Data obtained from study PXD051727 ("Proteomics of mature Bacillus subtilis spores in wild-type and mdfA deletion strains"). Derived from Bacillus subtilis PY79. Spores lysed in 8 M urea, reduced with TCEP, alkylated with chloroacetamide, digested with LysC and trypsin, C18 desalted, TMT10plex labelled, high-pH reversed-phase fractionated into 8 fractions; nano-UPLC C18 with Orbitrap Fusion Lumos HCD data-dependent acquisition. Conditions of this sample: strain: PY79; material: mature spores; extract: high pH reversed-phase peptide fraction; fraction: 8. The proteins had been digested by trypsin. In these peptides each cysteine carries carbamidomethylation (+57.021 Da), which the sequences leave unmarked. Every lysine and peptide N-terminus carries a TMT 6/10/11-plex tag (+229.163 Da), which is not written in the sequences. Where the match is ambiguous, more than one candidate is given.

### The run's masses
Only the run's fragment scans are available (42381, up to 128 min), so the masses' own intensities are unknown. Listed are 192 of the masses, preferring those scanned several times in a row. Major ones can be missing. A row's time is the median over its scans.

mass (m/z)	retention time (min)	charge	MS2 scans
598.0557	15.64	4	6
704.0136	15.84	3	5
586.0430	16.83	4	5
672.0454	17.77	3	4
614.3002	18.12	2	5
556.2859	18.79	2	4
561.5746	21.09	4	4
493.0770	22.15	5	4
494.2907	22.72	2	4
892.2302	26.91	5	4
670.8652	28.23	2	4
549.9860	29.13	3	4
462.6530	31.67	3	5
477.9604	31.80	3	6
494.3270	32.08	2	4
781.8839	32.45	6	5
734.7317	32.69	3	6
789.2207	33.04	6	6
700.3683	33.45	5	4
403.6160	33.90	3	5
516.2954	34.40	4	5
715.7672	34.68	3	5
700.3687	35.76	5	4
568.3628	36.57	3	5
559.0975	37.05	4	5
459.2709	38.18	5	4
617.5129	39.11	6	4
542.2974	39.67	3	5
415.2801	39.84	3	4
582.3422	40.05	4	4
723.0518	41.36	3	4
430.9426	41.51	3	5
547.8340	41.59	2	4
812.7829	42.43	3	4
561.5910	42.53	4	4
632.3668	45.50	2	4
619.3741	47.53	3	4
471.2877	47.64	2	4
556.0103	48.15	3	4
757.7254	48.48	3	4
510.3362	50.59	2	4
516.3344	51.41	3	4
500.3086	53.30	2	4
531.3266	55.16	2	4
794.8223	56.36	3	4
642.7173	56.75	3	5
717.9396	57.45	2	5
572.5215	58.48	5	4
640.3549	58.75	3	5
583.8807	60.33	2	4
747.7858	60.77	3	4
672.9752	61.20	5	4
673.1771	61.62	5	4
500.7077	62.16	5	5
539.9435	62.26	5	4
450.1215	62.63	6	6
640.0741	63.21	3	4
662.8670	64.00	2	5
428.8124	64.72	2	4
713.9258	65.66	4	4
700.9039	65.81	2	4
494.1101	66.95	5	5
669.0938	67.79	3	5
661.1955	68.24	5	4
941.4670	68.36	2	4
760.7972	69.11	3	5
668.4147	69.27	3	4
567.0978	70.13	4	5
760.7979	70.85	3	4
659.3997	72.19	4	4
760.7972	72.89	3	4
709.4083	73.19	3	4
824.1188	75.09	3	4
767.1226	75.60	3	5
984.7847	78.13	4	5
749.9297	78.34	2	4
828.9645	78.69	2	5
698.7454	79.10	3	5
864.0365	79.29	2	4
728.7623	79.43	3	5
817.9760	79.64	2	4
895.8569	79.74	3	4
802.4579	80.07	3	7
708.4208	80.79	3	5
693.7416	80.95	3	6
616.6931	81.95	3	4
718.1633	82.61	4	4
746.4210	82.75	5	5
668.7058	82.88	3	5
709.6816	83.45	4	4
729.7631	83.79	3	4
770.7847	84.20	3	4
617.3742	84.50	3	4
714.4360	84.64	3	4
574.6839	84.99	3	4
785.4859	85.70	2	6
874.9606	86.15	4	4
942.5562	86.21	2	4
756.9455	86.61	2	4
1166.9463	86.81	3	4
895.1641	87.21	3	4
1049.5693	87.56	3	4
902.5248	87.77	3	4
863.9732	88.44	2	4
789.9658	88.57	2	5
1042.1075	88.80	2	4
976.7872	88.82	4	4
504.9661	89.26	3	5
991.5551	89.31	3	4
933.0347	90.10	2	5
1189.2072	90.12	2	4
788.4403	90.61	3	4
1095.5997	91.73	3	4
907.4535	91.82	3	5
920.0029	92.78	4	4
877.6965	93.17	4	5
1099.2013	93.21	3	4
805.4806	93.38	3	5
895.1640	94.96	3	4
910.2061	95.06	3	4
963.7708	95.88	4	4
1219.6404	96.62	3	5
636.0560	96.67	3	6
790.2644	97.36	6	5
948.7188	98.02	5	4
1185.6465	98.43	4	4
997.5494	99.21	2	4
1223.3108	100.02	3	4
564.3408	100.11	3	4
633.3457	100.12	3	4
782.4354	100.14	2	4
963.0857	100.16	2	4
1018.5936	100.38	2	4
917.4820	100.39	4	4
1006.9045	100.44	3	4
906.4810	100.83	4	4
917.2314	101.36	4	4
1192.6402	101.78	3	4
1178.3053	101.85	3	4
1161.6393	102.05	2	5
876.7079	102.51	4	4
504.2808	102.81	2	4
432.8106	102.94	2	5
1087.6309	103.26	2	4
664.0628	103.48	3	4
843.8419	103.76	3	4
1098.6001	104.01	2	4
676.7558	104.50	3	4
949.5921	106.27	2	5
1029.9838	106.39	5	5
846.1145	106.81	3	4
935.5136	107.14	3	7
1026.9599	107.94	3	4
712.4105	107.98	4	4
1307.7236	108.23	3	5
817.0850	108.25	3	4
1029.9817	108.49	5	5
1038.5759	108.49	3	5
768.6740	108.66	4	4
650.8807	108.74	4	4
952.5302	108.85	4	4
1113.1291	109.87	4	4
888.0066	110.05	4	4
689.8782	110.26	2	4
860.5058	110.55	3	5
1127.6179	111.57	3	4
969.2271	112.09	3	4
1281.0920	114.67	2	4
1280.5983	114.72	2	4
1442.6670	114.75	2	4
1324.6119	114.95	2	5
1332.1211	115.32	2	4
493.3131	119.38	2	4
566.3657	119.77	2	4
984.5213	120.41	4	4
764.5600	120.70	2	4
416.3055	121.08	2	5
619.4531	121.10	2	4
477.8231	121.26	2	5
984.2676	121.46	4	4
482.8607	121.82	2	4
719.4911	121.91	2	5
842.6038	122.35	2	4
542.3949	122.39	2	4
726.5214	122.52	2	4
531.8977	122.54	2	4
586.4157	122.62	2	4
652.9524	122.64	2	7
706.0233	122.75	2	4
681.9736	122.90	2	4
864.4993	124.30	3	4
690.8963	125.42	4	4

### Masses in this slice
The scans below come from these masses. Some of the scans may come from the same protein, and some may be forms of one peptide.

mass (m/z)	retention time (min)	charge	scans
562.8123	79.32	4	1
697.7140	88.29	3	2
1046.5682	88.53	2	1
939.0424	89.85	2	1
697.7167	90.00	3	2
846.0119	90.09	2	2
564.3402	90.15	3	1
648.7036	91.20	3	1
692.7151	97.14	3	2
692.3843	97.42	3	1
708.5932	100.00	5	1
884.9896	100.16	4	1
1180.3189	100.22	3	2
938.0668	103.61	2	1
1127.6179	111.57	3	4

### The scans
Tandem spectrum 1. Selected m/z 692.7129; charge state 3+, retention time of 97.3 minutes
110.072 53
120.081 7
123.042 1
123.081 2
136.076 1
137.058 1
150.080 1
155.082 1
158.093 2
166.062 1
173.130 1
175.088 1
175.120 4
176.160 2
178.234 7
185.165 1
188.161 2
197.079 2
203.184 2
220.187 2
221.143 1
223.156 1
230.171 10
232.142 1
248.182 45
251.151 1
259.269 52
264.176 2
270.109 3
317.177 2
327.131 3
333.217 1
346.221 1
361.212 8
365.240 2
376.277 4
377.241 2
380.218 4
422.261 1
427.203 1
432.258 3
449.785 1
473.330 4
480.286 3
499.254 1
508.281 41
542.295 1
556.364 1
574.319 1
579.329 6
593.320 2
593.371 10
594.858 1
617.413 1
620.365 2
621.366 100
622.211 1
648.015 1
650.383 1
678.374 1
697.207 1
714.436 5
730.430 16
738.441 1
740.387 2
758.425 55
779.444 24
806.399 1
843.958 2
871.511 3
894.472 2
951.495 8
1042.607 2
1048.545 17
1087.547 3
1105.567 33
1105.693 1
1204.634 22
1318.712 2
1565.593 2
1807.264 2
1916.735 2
Marked peaks:
y1: 175.120
y2: 232.142
y4: 432.258
y5: 579.329
y7: 779.444
y8: 894.472
y9: 951.495
y10: 1048.545
y11: 1105.567
y12: 1204.634
b1: 361.212
b2: 508.281
b3: 621.366
b4: 758.425
b5: 871.511
y1-NH3: 158.093
a1: 333.217
a2: 480.286
a3: 593.371
a4: 730.430
internal GP: 155.082
internal IH-CO: 223.156
internal IH: 251.151
internal PGD: 270.109
internal GPGD: 327.131
imm. H: 110.072
imm. F: 120.081
tag ion: 230.171
Sequences that fit:
#1 MFIHIVGPGDSLFSIGR via the M+1 peak | near certain
From: Putative sporulation-specific glycosylase YdhD (ydhD, O05495)

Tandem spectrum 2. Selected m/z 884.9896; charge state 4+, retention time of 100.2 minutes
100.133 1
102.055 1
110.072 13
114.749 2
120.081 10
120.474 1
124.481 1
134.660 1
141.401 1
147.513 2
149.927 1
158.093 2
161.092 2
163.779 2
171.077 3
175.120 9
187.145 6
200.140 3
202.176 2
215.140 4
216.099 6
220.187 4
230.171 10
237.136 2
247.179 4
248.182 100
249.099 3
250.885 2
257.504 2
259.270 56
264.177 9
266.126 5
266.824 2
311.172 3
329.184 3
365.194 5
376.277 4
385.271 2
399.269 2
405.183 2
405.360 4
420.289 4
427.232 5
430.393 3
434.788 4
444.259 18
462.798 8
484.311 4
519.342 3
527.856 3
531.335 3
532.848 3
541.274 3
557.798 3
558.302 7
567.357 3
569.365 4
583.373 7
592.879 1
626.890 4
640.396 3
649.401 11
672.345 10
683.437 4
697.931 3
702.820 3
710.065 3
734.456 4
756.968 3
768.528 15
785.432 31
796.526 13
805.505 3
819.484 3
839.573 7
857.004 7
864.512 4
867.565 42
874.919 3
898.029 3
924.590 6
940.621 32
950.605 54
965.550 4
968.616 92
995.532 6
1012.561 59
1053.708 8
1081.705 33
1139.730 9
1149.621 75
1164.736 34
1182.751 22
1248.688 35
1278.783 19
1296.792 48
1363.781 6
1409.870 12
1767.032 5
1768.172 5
Marked peaks:
y1: 175.120
y4: 444.259
y5: 558.302
y6: 672.345
y7: 785.432
y9: 1012.561
y10: 1149.621
y11: 1248.688
b4: 683.437
b5: 796.526
b6: 867.565
b7: 968.616
b8: 1081.705
b9: 1182.751
b10: 1296.792
b11: 1409.870
y1-NH3: 158.093
y4-NH3: 427.232
y5-NH3: 541.274
y9-NH3: 995.532
b3-NH3: 569.365
b7-H2O: 950.605
b9-H2O: 1164.736
b10-H2O: 1278.783
b14-NH3(2+): 819.484
a6: 839.573
a7: 940.621
a8: 1053.708
internal TI-CO: 187.145
internal TI: 215.140
internal TN: 216.099
internal VH: 237.136
internal HQ: 266.126
internal ITN-H2O: 311.172
internal ITN: 329.184
internal VHQ: 365.194
imm. E: 102.055
imm. H: 110.072
imm. F: 120.081
tag ion: 230.171
Sequences that fit:
#1 RVTPLATITNLTSGGFSTEIVHQVLNNPTAR | near certain
From: Putative sporulation-specific glycosylase YdhD (ydhD, O05495)

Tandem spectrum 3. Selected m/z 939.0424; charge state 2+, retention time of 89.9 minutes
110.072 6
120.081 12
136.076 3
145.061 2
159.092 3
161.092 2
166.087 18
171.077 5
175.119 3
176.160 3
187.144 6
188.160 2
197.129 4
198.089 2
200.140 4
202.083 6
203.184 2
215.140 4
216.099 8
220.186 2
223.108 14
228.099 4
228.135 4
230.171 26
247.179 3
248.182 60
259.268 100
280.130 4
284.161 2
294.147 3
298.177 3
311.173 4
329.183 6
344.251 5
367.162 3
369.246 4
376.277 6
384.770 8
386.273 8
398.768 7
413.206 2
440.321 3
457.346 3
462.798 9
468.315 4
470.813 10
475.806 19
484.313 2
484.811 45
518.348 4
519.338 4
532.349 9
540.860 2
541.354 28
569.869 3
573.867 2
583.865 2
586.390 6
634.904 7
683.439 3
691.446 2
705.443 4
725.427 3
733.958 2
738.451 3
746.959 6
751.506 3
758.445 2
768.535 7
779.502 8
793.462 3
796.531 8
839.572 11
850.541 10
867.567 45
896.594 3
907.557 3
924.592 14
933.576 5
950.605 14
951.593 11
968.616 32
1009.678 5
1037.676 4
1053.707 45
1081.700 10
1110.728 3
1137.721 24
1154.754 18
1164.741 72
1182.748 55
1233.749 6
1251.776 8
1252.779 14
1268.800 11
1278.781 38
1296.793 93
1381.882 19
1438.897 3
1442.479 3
Against scan 2, this peptide measures about 1659.86 Da lighter. Shared peaks include that scan's b4, b5, b6, b7, b8, b9 and b10.
Marked peaks:
y1: 166.087
y2: 223.108
y3: 280.130
y4: 367.162
b1: 386.273
b3: 586.390
b4: 683.439
b5: 796.531
b6: 867.567
b7: 968.616
b8: 1081.700
b8(2+): 541.354
b9: 1182.748
b10: 1296.793
b11(2+): 705.443
b2-NH3: 468.315
b5-NH3: 779.502
b6-NH3: 850.541
b7-H2O: 950.605
b7-NH3: 951.593
b8-H2O(2+): 532.349
b9-H2O: 1164.741
b10-H2O: 1278.781
b12-H2O(2+): 746.959
a2: 457.346
a5: 768.535
a6: 839.572
a8: 1053.707
a9: 1154.754
a10: 1268.800
internal SG: 145.061
internal TI-CO: 187.144
internal TI-H2O: 197.129
internal TN-H2O: 198.089
internal NL-CO: 200.140
internal SGG: 202.083
internal TI: 215.140
internal TN: 216.099
internal NL: 228.135
internal VTP: 298.177
internal ITN-H2O: 311.173
internal ITN: 329.183
imm. F: 120.081
tag ion: 230.171
Sequences that fit:
#1 RVTPLATITNLTSGGF | near certain
From: Putative sporulation-specific glycosylase YdhD (ydhD, O05495)

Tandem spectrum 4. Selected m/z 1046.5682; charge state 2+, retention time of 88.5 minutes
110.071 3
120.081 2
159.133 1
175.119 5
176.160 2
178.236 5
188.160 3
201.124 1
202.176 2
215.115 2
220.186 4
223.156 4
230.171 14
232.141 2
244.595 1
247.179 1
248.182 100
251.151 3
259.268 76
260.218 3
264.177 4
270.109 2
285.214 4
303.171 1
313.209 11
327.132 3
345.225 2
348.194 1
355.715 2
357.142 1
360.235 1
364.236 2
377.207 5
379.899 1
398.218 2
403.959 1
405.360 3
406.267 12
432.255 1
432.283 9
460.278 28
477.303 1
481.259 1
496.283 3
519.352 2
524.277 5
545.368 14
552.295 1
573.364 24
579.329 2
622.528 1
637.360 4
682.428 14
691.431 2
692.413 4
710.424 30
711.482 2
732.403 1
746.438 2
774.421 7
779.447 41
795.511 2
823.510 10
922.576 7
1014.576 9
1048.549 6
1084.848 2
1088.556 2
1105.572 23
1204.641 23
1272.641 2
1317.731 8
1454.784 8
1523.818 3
Marked peaks:
y1: 175.119
y2: 232.141
y3: 345.225
y4: 432.255
y5: 579.329
y6: 692.413
y7: 779.447
y10: 1048.549
y11: 1105.572
y12: 1204.641
y13: 1317.731
y14: 1454.784
b1: 377.207
b2: 524.277
b3: 637.360
b4: 774.421
y2-NH3: 215.115
y11-NH3: 1088.556
b2-CH4SO: 460.278
b3-CH4SO: 573.364
b4-CH4SO: 710.424
b5-CH4SO: 823.510
b6-CH4SO: 922.576
a2: 496.283
internal PGD: 270.109
internal GPGD: 327.132
internal SLF: 348.194
internal PGDS: 357.142
internal IHI: 364.236
internal FIH: 398.218
imm. H: 110.071
imm. F: 120.081
tag ion: 230.171
Sequences that fit:
#1 M(ox)FIHIVGPGDSLFSIGR via the M+1 peak | near certain
From: Putative sporulation-specific glycosylase YdhD (ydhD, O05495)

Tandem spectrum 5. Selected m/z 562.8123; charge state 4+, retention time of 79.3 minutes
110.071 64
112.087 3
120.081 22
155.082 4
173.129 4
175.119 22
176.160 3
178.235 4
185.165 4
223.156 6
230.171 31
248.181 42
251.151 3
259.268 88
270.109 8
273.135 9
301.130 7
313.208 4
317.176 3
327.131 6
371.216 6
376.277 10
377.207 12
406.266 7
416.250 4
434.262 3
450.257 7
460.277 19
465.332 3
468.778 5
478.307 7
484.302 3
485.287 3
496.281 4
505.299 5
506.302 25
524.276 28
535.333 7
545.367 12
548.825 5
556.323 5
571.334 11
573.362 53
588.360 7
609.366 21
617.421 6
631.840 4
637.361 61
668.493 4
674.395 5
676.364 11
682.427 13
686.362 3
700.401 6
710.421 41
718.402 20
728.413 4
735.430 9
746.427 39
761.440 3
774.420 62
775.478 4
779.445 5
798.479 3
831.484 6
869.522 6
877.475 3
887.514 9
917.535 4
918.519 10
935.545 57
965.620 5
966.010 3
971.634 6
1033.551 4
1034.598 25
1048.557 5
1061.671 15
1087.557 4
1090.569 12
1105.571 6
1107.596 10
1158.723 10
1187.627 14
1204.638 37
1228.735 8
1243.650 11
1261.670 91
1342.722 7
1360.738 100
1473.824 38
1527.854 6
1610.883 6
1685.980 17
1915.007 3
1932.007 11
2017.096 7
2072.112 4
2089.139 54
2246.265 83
Marked peaks:
y1: 175.119
y5: 588.360
y6: 735.430
y8: 935.545
y10: 1107.596
y11: 1204.638
y12: 1261.670
y13: 1360.738
y14: 1473.824
y15: 1610.883
b1: 377.207
b2: 524.276
b3: 637.361
b4: 774.420
y2-H2O: 313.208
y3-NH3: 371.216
y4-NH3: 484.302
y5-NH3: 571.334
y6-NH3: 718.402
y7-NH3: 831.484
y7-NH3(2+): 416.250
y8-H2O: 917.535
y8-NH3: 918.519
y9-NH3: 1033.551
y10-NH3: 1090.569
y11-NH3: 1187.627
y12-H2O: 1243.650
y13-H2O: 1342.722
y14-H2O(2+): 728.413
b2-CH4SO: 460.277
b3-CH4SO: 573.362
b4-CH4SO: 710.421
a2: 496.281
a3: 609.366
a4: 746.427
internal GP: 155.082
internal IH-CO: 223.156
internal IH: 251.151
internal PGD: 270.109
internal GPGD: 327.131
imm. H: 110.071
imm. R-NH3: 112.087
imm. F: 120.081
tag ion: 230.171
Sequences that fit:
#1 M(ox)FIHIVGPGDSLFSIGRR via the M+1 peak | near certain
From: Putative sporulation-specific glycosylase YdhD (ydhD, O05495)

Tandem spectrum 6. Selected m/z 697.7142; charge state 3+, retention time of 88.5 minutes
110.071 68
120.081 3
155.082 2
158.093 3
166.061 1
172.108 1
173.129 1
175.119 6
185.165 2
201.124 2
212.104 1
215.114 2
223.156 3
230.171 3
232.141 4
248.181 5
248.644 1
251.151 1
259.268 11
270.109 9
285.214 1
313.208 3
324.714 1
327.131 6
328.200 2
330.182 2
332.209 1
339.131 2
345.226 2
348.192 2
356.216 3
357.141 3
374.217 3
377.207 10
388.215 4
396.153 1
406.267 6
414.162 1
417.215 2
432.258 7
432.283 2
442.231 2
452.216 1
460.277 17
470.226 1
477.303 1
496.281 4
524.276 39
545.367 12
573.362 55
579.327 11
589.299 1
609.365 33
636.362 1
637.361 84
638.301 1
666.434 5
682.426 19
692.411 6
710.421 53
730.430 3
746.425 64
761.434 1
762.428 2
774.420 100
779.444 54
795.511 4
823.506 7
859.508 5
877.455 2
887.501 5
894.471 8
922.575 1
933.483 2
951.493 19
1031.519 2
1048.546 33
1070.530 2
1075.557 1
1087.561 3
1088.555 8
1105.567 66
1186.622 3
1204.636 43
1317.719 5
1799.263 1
Marked peaks:
y1: 175.119
y2: 232.141
y3: 345.226
y4: 432.258
y5: 579.327
y6: 692.411
y7: 779.444
y8: 894.471
y9: 951.493
y10: 1048.546
y11: 1105.567
y12: 1204.636
y13: 1317.719
b1: 377.207
b2: 524.276
b3: 637.361
b4: 774.420
b5: 887.501
y1-NH3: 158.093
y2-NH3: 215.114
y3-NH3: 328.200
y7-H2O: 761.434
y9-H2O: 933.483
y10-NH3: 1031.519
y11-H2O: 1087.561
y12-H2O: 1186.622
b2-CH4SO: 460.277
b3-CH4SO: 573.362
b4-CH4SO: 710.421
b5-CH4SO: 823.506
b6-CH4SO: 922.575
a2: 496.281
a3: 609.365
a4: 746.425
a5: 859.508
internal GP: 155.082
internal SL-CO: 173.129
internal SL: 201.124
internal GPG: 212.104
internal IH-CO: 223.156
internal IH: 251.151
internal PGD: 270.109
internal GPGD: 327.131
internal SLF-H2O: 330.182
internal SLF: 348.192
internal PGDS: 357.141
internal PGDSL: 470.226
imm. H: 110.071
imm. F: 120.081
tag ion: 230.171
Sequences that fit:
#1 M(ox)FIHIVGPGDSLFSIGR | near certain
From: Putative sporulation-specific glycosylase YdhD (ydhD, O05495)

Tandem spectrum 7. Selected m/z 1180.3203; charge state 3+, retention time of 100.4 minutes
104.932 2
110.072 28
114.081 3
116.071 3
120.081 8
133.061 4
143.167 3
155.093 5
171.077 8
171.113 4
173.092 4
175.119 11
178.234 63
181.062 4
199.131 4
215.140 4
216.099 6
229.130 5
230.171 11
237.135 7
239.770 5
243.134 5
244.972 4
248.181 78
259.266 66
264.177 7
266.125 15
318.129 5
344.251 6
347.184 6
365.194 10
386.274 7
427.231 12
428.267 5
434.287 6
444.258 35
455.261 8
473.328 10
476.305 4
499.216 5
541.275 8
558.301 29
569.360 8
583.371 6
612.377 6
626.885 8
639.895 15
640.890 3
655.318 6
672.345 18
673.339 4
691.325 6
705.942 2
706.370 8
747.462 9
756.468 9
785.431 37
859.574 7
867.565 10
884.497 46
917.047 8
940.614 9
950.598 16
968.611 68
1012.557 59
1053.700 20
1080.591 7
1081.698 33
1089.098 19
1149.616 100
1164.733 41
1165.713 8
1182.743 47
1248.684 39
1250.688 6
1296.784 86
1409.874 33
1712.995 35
Marked peaks:
y1: 175.119
y4: 444.258
y5: 558.301
y6: 672.345
y7: 785.431
y8: 884.497
y9: 1012.557
y10: 1149.616
y11: 1248.684
b1: 386.274
b6: 867.565
b6(2+): 434.287
b7: 968.611
b8: 1081.698
b9: 1182.743
b10: 1296.784
b11: 1409.874
y2-NH3: 229.130
y4-NH3: 427.231
y5-NH3: 541.275
y6-NH3: 655.318
b3-NH3: 569.360
b7-H2O: 950.598
b9-H2O: 1164.733
b9-NH3: 1165.713
b10-H2O(2+): 639.895
a7: 940.614
a8: 1053.700
internal AT: 173.092
internal TI: 215.140
internal TN: 216.099
internal VH: 237.135
internal EI: 243.134
internal HQ: 266.125
internal STE: 318.129
internal VHQ: 365.194
internal QVLN: 455.261
imm. H: 110.072
imm. F: 120.081
tag ion: 230.171
Sequences that fit:
#1 RVTPLATITNLTSGGFSTEIVHQVLNNPTAR via the M+2 peak | near certain
From: Putative sporulation-specific glycosylase YdhD (ydhD, O05495)

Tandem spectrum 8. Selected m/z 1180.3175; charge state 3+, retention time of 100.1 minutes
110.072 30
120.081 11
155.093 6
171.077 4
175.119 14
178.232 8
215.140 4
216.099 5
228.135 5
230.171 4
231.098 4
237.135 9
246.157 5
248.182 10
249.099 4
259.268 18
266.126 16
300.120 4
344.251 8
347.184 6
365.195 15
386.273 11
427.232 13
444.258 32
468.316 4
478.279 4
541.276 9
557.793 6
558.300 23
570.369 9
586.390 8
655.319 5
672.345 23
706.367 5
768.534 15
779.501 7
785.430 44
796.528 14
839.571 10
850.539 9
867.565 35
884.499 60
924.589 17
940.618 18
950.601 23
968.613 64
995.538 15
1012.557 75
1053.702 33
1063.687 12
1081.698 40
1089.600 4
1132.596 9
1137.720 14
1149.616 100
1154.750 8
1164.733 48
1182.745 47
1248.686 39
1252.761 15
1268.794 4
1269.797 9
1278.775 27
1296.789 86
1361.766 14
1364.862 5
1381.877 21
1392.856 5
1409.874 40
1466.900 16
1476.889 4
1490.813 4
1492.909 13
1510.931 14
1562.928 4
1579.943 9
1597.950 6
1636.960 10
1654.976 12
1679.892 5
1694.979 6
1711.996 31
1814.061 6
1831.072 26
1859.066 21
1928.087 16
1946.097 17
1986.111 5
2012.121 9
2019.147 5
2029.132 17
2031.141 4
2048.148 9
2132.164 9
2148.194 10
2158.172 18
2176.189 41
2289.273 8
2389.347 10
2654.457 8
Marked peaks:
y1: 175.119
y2: 246.157
y4: 444.258
y5: 558.300
y6: 672.345
y7: 785.430
y8: 884.499
y9: 1012.557
y10: 1149.616
y11: 1248.686
y12: 1361.766
y13: 1490.813
b1: 386.273
b3: 586.390
b5: 796.528
b6: 867.565
b7: 968.613
b8: 1081.698
b9: 1182.745
b10: 1296.789
b11: 1409.874
b12: 1510.931
b13: 1597.950
b14: 1654.976
b15: 1711.996
b16: 1859.066
b17: 1946.097
b19: 2176.189
b20: 2289.273
y4-NH3: 427.232
y5-NH3: 541.276
y6-NH3: 655.319
y9-NH3: 995.538
y10-NH3: 1132.596
b2-NH3: 468.316
b5-NH3: 779.501
b6-NH3: 850.539
b7-H2O: 950.601
b8-H2O: 1063.687
b9-H2O: 1164.733
b10-H2O: 1278.775
b11-NH3: 1392.856
b12-H2O: 1492.909
b13-H2O: 1579.943
b14-H2O: 1636.960
b15-NH3: 1694.979
b17-H2O: 1928.087
b18-H2O: 2029.132
b19-H2O: 2158.172
a5: 768.534
a6: 839.571
a7: 940.618
a8: 1053.702
a9: 1154.750
a10: 1268.794
a11: 1381.877
a16: 1831.072
a19: 2148.194
internal TI: 215.140
internal TN: 216.099
internal NL: 228.135
internal TE: 231.098
internal VH: 237.135
internal HQ: 266.126
internal VHQ: 365.195
internal IVHQ: 478.279
imm. H: 110.072
imm. F: 120.081
tag ion: 230.171
a10 M+1: 1269.797
Sequences that fit:
#1 RVTPLATITNLTSGGFSTEIVHQVLNNPTAR via the M+2 peak | near certain
From: Putative sporulation-specific glycosylase YdhD (ydhD, O05495)

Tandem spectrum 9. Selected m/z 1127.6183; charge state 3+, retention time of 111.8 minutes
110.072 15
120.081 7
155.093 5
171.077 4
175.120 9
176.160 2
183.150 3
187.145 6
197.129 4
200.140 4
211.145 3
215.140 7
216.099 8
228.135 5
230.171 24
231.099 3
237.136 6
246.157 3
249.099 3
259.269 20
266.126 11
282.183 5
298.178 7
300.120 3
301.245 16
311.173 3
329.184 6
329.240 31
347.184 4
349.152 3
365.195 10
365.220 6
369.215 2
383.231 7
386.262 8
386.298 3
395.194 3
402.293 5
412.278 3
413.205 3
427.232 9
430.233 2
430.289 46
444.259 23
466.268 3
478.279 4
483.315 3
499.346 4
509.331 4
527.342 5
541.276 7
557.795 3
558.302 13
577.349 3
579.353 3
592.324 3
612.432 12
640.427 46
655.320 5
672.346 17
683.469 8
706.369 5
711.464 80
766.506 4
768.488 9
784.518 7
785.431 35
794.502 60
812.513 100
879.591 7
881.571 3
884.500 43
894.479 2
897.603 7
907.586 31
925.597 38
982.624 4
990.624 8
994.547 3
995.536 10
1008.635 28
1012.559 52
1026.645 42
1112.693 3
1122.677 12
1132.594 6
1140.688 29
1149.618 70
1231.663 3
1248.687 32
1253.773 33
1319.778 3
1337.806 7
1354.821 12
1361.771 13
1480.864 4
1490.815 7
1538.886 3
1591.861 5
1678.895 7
Relative to scan 2, this peptide measures about 156.10 Da lighter. Shared peaks include that scan's y1, y4, y5, y6, y7, y9, y10 and y11. Moved by the same mass: scan 2's b4 to 527.342 (b3 here), b5 to 640.427 (b4 here), b6 to 711.464 (b5 here), b7 to 812.513 (b6 here), b8 to 925.597 (b7 here).
Marked peaks:
y1: 175.120
y2: 246.157
y4: 444.259
y5: 558.302
y6: 672.346
y7: 785.431
y8: 884.500
y9: 1012.559
y10: 1149.618
y11: 1248.687
y12: 1361.771
y13: 1490.815
y14: 1591.861
y15: 1678.895
b1: 329.240
b2: 430.289
b3: 527.342
b4: 640.427
b5: 711.464
b6: 812.513
b7: 925.597
b8: 1026.645
b9: 1140.688
b10: 1253.773
b11: 1354.821
y4-NH3: 427.232
y5-NH3: 541.276
y6-NH3: 655.320
y9-H2O: 994.547
y9-NH3: 995.536
y10-NH3: 1132.594
y11-NH3: 1231.663
b2-H2O: 412.278
b3-H2O: 509.331
b6-H2O: 794.502
b7-H2O: 907.586
b8-H2O: 1008.635
b9-H2O: 1122.677
b11-NH3: 1337.806
b13-H2O: 1480.864
a1: 301.245
a2: 402.293
a3: 499.346
a4: 612.432
a5: 683.469
a6: 784.518
a7: 897.603
a9: 1112.693
internal PL-CO: 183.150
internal TI-CO: 187.145
internal TI-H2O: 197.129
internal NL-CO: 200.140
internal PL: 211.145
internal TI: 215.140
internal TN: 216.099
internal NL: 228.135
internal TE: 231.099
internal VH: 237.136
internal HQ: 266.126
internal PLA: 282.183
internal ITN-H2O: 311.173
internal ITN: 329.184
internal SGGF: 349.152
internal VHQ: 365.195
internal TPLA: 383.231
internal TITN: 430.233
internal IVHQ: 478.279
imm. H: 110.072
imm. F: 120.081
tag ion: 230.171
Sequences that fit:
#1 VTPLATITNLTSGGFSTEIVHQVLNNPTAR | near certain
From: Putative sporulation-specific glycosylase YdhD (ydhD, O05495)

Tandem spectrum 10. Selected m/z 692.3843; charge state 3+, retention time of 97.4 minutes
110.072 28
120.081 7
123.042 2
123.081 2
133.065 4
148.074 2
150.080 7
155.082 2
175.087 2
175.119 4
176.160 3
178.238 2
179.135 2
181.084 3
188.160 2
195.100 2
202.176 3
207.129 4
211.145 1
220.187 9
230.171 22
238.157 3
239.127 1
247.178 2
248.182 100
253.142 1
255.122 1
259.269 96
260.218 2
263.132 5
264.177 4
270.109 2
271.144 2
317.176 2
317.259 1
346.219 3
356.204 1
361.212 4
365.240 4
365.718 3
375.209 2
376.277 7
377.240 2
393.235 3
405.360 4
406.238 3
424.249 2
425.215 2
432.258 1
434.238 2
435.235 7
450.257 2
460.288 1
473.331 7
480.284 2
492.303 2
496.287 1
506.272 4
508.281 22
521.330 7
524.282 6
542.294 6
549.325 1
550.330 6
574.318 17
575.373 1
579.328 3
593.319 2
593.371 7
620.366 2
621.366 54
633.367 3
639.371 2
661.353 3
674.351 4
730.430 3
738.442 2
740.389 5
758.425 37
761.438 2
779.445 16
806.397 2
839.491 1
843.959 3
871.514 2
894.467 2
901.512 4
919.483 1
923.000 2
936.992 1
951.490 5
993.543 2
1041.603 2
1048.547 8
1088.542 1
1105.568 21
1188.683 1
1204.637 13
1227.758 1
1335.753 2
Compared with scan 6, the neutral mass is about 15.99 Da lighter. Shared peaks include that scan's y4, y5, y7, y8, y9, y10, y11 and y12. Moved by the same mass: scan 6's b1 to 361.212, b2 to 508.281, b3 to 621.366, b4 to 758.425, b5 to 871.514.
Marked peaks:
y1: 175.119
y4: 432.258
y5: 579.328
y7: 779.445
y8: 894.467
y9: 951.490
y10: 1048.547
y11: 1105.568
y12: 1204.637
b1: 361.212
b2: 508.281
b3: 621.366
b4: 758.425
b5: 871.514
y7-H2O: 761.438
y11-NH3: 1088.542
a2: 480.284
a3: 593.371
a4: 730.430
internal PGD: 270.109
imm. H: 110.072
imm. F: 120.081
tag ion: 230.171
Sequences that fit:
#1 MFIHIVGPGDSLFSIGR | near certain
From: Putative sporulation-specific glycosylase YdhD (ydhD, O05495)

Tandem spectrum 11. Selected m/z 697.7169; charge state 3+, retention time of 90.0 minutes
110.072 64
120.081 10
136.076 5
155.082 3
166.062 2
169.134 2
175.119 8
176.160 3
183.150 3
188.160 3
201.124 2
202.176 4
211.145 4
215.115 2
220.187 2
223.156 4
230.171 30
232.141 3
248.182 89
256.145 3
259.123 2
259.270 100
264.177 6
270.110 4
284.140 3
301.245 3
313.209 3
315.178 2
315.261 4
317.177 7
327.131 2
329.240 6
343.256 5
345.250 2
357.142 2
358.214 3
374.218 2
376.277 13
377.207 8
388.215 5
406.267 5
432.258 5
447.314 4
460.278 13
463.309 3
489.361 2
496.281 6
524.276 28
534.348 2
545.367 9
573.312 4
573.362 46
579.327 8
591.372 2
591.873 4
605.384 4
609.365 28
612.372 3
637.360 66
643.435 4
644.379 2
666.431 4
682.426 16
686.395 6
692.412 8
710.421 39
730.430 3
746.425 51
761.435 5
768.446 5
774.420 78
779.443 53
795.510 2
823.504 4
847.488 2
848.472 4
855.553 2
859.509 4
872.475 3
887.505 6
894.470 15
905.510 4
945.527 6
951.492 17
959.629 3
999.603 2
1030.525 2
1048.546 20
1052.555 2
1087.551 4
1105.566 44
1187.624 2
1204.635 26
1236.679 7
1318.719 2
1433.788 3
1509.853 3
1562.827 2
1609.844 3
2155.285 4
Same precursor as scan 6. The peaks in common include that scan's y5, y6, y7, y8, y9, y10, y11 and y12.
Marked peaks:
y1: 175.119
y2: 232.141
y4: 432.258
y5: 579.327
y6: 692.412
y7: 779.443
y8: 894.470
y9: 951.492
y10: 1048.546
y11: 1105.566
y12: 1204.635
b1: 377.207
b2: 524.276
b3: 637.360
b4: 774.420
b5: 887.505
y2-NH3: 215.115
y7-H2O: 761.435
y11-H2O: 1087.551
b2-CH4SO: 460.278
b3-CH4SO: 573.362
b4-CH4SO: 710.421
b5-CH4SO: 823.504
a2: 496.281
a3: 609.365
a4: 746.425
a5: 859.509
internal GP: 155.082
internal SL: 201.124
internal PGD: 270.110
internal GPGD: 327.131
internal PGDS: 357.142
imm. H: 110.072
imm. F: 120.081
tag ion: 230.171
Sequences that fit:
#1 M(ox)FIHIVGPGDSLFSIGR | very likely
From: Putative sporulation-specific glycosylase YdhD (ydhD, O05495)

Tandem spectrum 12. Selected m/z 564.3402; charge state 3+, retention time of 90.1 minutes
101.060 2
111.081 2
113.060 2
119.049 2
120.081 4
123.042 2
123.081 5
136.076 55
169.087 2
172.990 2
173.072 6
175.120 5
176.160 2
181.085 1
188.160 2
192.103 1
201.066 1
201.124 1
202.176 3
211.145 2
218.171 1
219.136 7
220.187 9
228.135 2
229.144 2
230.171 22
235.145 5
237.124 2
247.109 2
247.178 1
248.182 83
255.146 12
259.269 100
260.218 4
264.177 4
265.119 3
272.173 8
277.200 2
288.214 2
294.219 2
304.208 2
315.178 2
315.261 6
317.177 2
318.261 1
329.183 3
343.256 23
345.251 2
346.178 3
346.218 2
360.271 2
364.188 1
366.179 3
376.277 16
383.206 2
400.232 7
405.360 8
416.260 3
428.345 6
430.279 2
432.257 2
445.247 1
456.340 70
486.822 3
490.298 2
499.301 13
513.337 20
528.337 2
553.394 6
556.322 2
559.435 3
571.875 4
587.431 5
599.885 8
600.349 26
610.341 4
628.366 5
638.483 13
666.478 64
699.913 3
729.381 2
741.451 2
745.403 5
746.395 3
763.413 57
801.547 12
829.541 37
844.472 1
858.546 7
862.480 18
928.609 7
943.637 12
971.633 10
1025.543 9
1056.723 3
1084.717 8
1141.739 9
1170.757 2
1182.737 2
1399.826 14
Marked peaks:
y1: 175.120
y2: 272.173
y3: 400.232
y4: 499.301
y5: 600.349
y6: 763.413
y7: 862.480
y8: 1025.543
b1: 343.256
b2: 456.340
b3: 553.394
b4: 666.478
b5: 829.541
b6: 928.609
y2-NH3: 255.146
y3-NH3: 383.206
y6-H2O: 745.403
y7-H2O: 844.472
a1: 315.261
a2: 428.345
a4: 638.483
a5: 801.547
internal TV: 201.124
internal IP: 211.145
internal VQ: 228.135
internal YT-CO: 237.124
internal YT-H2O: 247.109
internal YT: 265.119
internal TVQ: 329.183
internal VYT-H2O: 346.178
internal VYT: 364.188
imm. Y: 136.076
tag ion: 230.171
Sequences that fit:
#1 LIPLYVYTVQPR | near certain
From: Putative sporulation-specific glycosylase YdhD (ydhD, O05495)

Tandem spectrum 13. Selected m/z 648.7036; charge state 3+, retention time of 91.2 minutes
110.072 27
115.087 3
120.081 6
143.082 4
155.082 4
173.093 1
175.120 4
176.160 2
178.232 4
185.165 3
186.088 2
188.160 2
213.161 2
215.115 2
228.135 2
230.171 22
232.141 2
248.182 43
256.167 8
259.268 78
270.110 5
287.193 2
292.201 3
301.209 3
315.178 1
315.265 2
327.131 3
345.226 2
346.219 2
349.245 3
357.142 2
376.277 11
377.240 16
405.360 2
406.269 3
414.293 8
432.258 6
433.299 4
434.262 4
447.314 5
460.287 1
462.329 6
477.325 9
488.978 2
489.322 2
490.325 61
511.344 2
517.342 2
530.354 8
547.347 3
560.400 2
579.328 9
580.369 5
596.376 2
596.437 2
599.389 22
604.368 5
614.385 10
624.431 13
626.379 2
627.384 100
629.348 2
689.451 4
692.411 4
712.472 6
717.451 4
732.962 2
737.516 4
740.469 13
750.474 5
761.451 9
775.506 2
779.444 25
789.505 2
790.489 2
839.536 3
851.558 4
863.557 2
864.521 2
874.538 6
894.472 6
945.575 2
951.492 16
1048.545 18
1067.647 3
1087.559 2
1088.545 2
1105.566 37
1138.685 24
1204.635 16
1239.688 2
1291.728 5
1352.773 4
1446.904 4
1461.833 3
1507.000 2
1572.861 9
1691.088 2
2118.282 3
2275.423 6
Relative to scan 10, this peptide measures about 131.04 Da lighter. Shared peaks include that scan's y4, y5, y7, y8, y9, y10, y11 and y12. Moved by the same mass: that scan's b2 to 377.240 (b1 here), b3 to 490.325 (b2 here), b4 to 627.384 (b3 here), b5 to 740.469 (b4 here).
Marked peaks:
y1: 175.120
y2: 232.141
y3: 345.226
y4: 432.258
y5: 579.328
y6: 692.411
y7: 779.444
y8: 894.472
y9: 951.492
y10: 1048.545
y11: 1105.566
y12: 1204.635
b1: 377.240
b2: 490.325
b3: 627.384
b4: 740.469
b5: 839.536
y2-NH3: 215.115
y11-H2O: 1087.559
y11-NH3: 1088.545
a1: 349.245
a2: 462.329
a3: 599.389
a4: 712.472
internal GP: 155.082
internal IV-CO: 185.165
internal IV: 213.161
internal PGD: 270.110
internal GPGD: 327.131
internal PGDS: 357.142
imm. H: 110.072
imm. F: 120.081
tag ion: 230.171
Sequences that fit:
#1 FIHIVGPGDSLFSIGR | near certain
From: Putative sporulation-specific glycosylase YdhD (ydhD, O05495)
Probable second peptide in the scan: GFLGIFGK (2+), giving y1 376.277, y2 433.299, b2 434.262, b3 547.347, y3 580.369, b4 604.368, b5 717.451, y5 750.474, y6 863.557, b6 864.521

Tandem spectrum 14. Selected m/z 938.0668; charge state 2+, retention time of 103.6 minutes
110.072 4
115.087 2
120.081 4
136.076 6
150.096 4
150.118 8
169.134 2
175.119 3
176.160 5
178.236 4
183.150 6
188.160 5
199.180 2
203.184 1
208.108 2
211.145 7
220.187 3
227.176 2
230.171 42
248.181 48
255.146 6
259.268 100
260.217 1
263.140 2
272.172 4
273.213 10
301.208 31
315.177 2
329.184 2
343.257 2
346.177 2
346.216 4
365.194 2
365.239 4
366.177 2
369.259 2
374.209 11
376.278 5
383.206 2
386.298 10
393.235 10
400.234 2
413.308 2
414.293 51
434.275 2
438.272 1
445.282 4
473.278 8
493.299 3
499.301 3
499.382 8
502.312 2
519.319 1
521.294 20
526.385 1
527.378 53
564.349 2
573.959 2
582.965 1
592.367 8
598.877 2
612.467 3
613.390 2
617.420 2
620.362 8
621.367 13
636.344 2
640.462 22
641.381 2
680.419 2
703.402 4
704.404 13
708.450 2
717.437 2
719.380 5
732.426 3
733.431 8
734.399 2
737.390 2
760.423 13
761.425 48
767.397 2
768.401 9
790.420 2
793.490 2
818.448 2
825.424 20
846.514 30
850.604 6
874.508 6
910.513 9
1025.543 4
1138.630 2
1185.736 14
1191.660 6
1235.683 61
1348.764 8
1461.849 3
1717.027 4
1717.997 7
Relative to scan 12, this peptide measures about 184.12 Da heavier. The peaks in common include scan 12's y1, y2, y3, y4 and y8. Moved by the same mass: scan 12's b1 to 527.378 (b3 here), b2 to 640.462 (b4 here), b4 to 850.604 (b6 here).
Marked peaks:
y1: 175.119
y2: 272.172
y3: 400.234
y4: 499.301
y8: 1025.543
y9: 1138.630
y10: 1235.683
y11: 1348.764
y12: 1461.849
b1: 301.208
b2: 414.293
b3: 527.378
b4: 640.462
b6: 850.604
y2-NH3: 255.146
y3-NH3: 383.206
a1: 273.213
a2: 386.298
a3: 499.382
a4: 612.467
internal TVQ: 329.184
internal PLY: 374.209
internal PLYV: 473.278
internal PLYVY: 636.344
internal PLYVYT: 737.390
imm. Y: 136.076
tag ion: 230.171
Sequences that fit:
#1 ALLIPLYVYTVQPR | near certain
From: Putative sporulation-specific glycosylase YdhD (ydhD, O05495)

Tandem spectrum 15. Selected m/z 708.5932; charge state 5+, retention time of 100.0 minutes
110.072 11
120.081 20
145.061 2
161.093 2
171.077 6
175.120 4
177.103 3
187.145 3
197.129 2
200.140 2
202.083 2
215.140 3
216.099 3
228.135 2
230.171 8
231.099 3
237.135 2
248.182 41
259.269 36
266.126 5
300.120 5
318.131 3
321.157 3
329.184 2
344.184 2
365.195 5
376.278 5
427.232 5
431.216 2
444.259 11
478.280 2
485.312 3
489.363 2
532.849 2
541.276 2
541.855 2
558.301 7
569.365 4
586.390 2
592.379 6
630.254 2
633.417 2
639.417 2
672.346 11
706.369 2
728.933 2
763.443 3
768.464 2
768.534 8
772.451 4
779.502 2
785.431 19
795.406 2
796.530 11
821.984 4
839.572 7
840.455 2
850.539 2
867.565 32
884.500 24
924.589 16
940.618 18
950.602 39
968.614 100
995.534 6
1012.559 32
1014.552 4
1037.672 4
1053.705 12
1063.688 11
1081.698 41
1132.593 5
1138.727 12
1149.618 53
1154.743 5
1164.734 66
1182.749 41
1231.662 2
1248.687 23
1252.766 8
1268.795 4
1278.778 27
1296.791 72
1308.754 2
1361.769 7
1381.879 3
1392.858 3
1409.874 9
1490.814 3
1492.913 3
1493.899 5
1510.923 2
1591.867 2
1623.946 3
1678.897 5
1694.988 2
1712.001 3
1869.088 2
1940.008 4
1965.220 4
Marked peaks:
y1: 175.120
y4: 444.259
y5: 558.301
y6: 672.346
y7: 785.431
y8: 884.500
y9: 1012.559
y10: 1149.618
y11: 1248.687
y12: 1361.769
y13: 1490.814
y14: 1591.867
y15: 1678.897
y18: 1940.008
b3: 586.390
b5: 796.530
b6: 867.565
b7: 968.614
b8: 1081.698
b9: 1182.749
b10: 1296.791
b11: 1409.874
b12: 1510.923
b15: 1712.001
y4-NH3: 427.232
y5-NH3: 541.276
y9-NH3: 995.534
y10-NH3: 1132.593
y11-NH3: 1231.662
b3-NH3: 569.365
b5-NH3: 779.502
b6-NH3: 850.539
b7-H2O: 950.602
b8-H2O: 1063.688
b9-H2O: 1164.734
b10-H2O: 1278.778
b11-NH3: 1392.858
b12-H2O: 1492.913
b12-NH3: 1493.899
a5: 768.534
a6: 839.572
a7: 940.618
a8: 1053.705
a10: 1268.795
a11: 1381.879
internal SG: 145.061
internal TI-CO: 187.145
internal TI-H2O: 197.129
internal NL-CO: 200.140
internal SGG: 202.083
internal TI: 215.140
internal TN: 216.099
internal NL: 228.135
internal TE: 231.099
internal VH: 237.135
internal HQ: 266.126
internal STE-H2O: 300.120
internal STE: 318.131
internal ITN: 329.184
internal TEI: 344.184
internal VHQ: 365.195
internal STEI: 431.216
internal IVHQ: 478.280
imm. H: 110.072
imm. F: 120.081
tag ion: 230.171
Sequences that fit:
#1 RVTPLATITNLTSGGFSTEIVHQVLNNPTAR via the M+2 peak | near certain
From: Putative sporulation-specific glycosylase YdhD (ydhD, O05495)

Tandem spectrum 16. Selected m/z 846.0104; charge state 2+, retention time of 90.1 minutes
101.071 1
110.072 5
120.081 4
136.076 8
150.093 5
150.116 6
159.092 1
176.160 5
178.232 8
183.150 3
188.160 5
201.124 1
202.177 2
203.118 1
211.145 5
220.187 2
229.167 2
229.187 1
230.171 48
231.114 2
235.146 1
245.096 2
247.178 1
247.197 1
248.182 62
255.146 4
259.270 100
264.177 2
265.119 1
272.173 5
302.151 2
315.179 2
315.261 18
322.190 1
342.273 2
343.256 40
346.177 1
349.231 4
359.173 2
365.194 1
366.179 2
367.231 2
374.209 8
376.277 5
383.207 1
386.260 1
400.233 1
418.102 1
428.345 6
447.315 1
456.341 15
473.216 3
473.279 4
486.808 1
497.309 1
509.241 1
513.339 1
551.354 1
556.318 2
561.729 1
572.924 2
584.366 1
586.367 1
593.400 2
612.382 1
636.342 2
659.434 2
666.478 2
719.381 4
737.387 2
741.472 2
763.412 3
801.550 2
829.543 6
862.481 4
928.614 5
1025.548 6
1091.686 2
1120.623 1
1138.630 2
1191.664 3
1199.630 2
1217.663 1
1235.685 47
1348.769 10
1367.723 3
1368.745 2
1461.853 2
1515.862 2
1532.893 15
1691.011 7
Same neutral mass as scan 12, in a different charge state and at about the same time. Shared peaks include that scan's b4, b5, b6, y2, y3, y6, y7 and y8.
Marked peaks:
y2: 272.173
y3: 400.233
y6: 763.412
y7: 862.481
y8: 1025.548
y9: 1138.630
y10: 1235.685
y11: 1348.769
b1: 343.256
b2: 456.341
b4: 666.478
b5: 829.543
b6: 928.614
y2-NH3: 255.146
y3-NH3: 383.207
y9-H2O: 1120.623
a1: 315.261
a2: 428.345
a5: 801.550
prec: 1691.011
internal PLY: 374.209
internal PLYV: 473.279
internal PLYVY: 636.342
internal PLYVYT: 737.387
imm. Q: 101.071
imm. Y: 136.076
tag ion: 230.171
Sequences that fit:
#1 LIPLYVYTVQPR | near certain
From: Putative sporulation-specific glycosylase YdhD (ydhD, O05495)

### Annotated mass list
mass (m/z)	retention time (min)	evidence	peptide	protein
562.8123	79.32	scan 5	M(ox)FIHIVGPGDSLFSIGRR via the M+1 peak	ydhD
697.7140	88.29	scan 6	M(ox)FIHIVGPGDSLFSIGR	ydhD
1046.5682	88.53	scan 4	M(ox)FIHIVGPGDSLFSIGR via the M+1 peak	ydhD
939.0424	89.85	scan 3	RVTPLATITNLTSGGF	ydhD
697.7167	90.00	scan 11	M(ox)FIHIVGPGDSLFSIGR	ydhD
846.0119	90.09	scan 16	LIPLYVYTVQPR	ydhD
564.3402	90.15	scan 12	LIPLYVYTVQPR	ydhD
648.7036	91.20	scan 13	FIHIVGPGDSLFSIGR	ydhD
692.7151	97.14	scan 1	MFIHIVGPGDSLFSIGR via the M+1 peak	ydhD
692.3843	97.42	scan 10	MFIHIVGPGDSLFSIGR	ydhD
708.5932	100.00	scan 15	RVTPLATITNLTSGGFSTEIVHQVLNNPTAR via the M+2 peak	ydhD
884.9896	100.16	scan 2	RVTPLATITNLTSGGFSTEIVHQVLNNPTAR	ydhD
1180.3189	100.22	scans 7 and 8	RVTPLATITNLTSGGFSTEIVHQVLNNPTAR via the M+2 peak	ydhD
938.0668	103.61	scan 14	ALLIPLYVYTVQPR	ydhD
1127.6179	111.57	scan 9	VTPLATITNLTSGGFSTEIVHQVLNNPTAR	ydhD

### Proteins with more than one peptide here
- Scans 1, 2, 3, 4, 5, 6, 7, 8, 9, 10, 11, 12, 13, 14, 15 and 16: 8 peptides of Putative sporulation-specific glycosylase YdhD (ydhD, O05495). These scans cover residues 1-18, 42-55 and 158-188 of its 420 residues.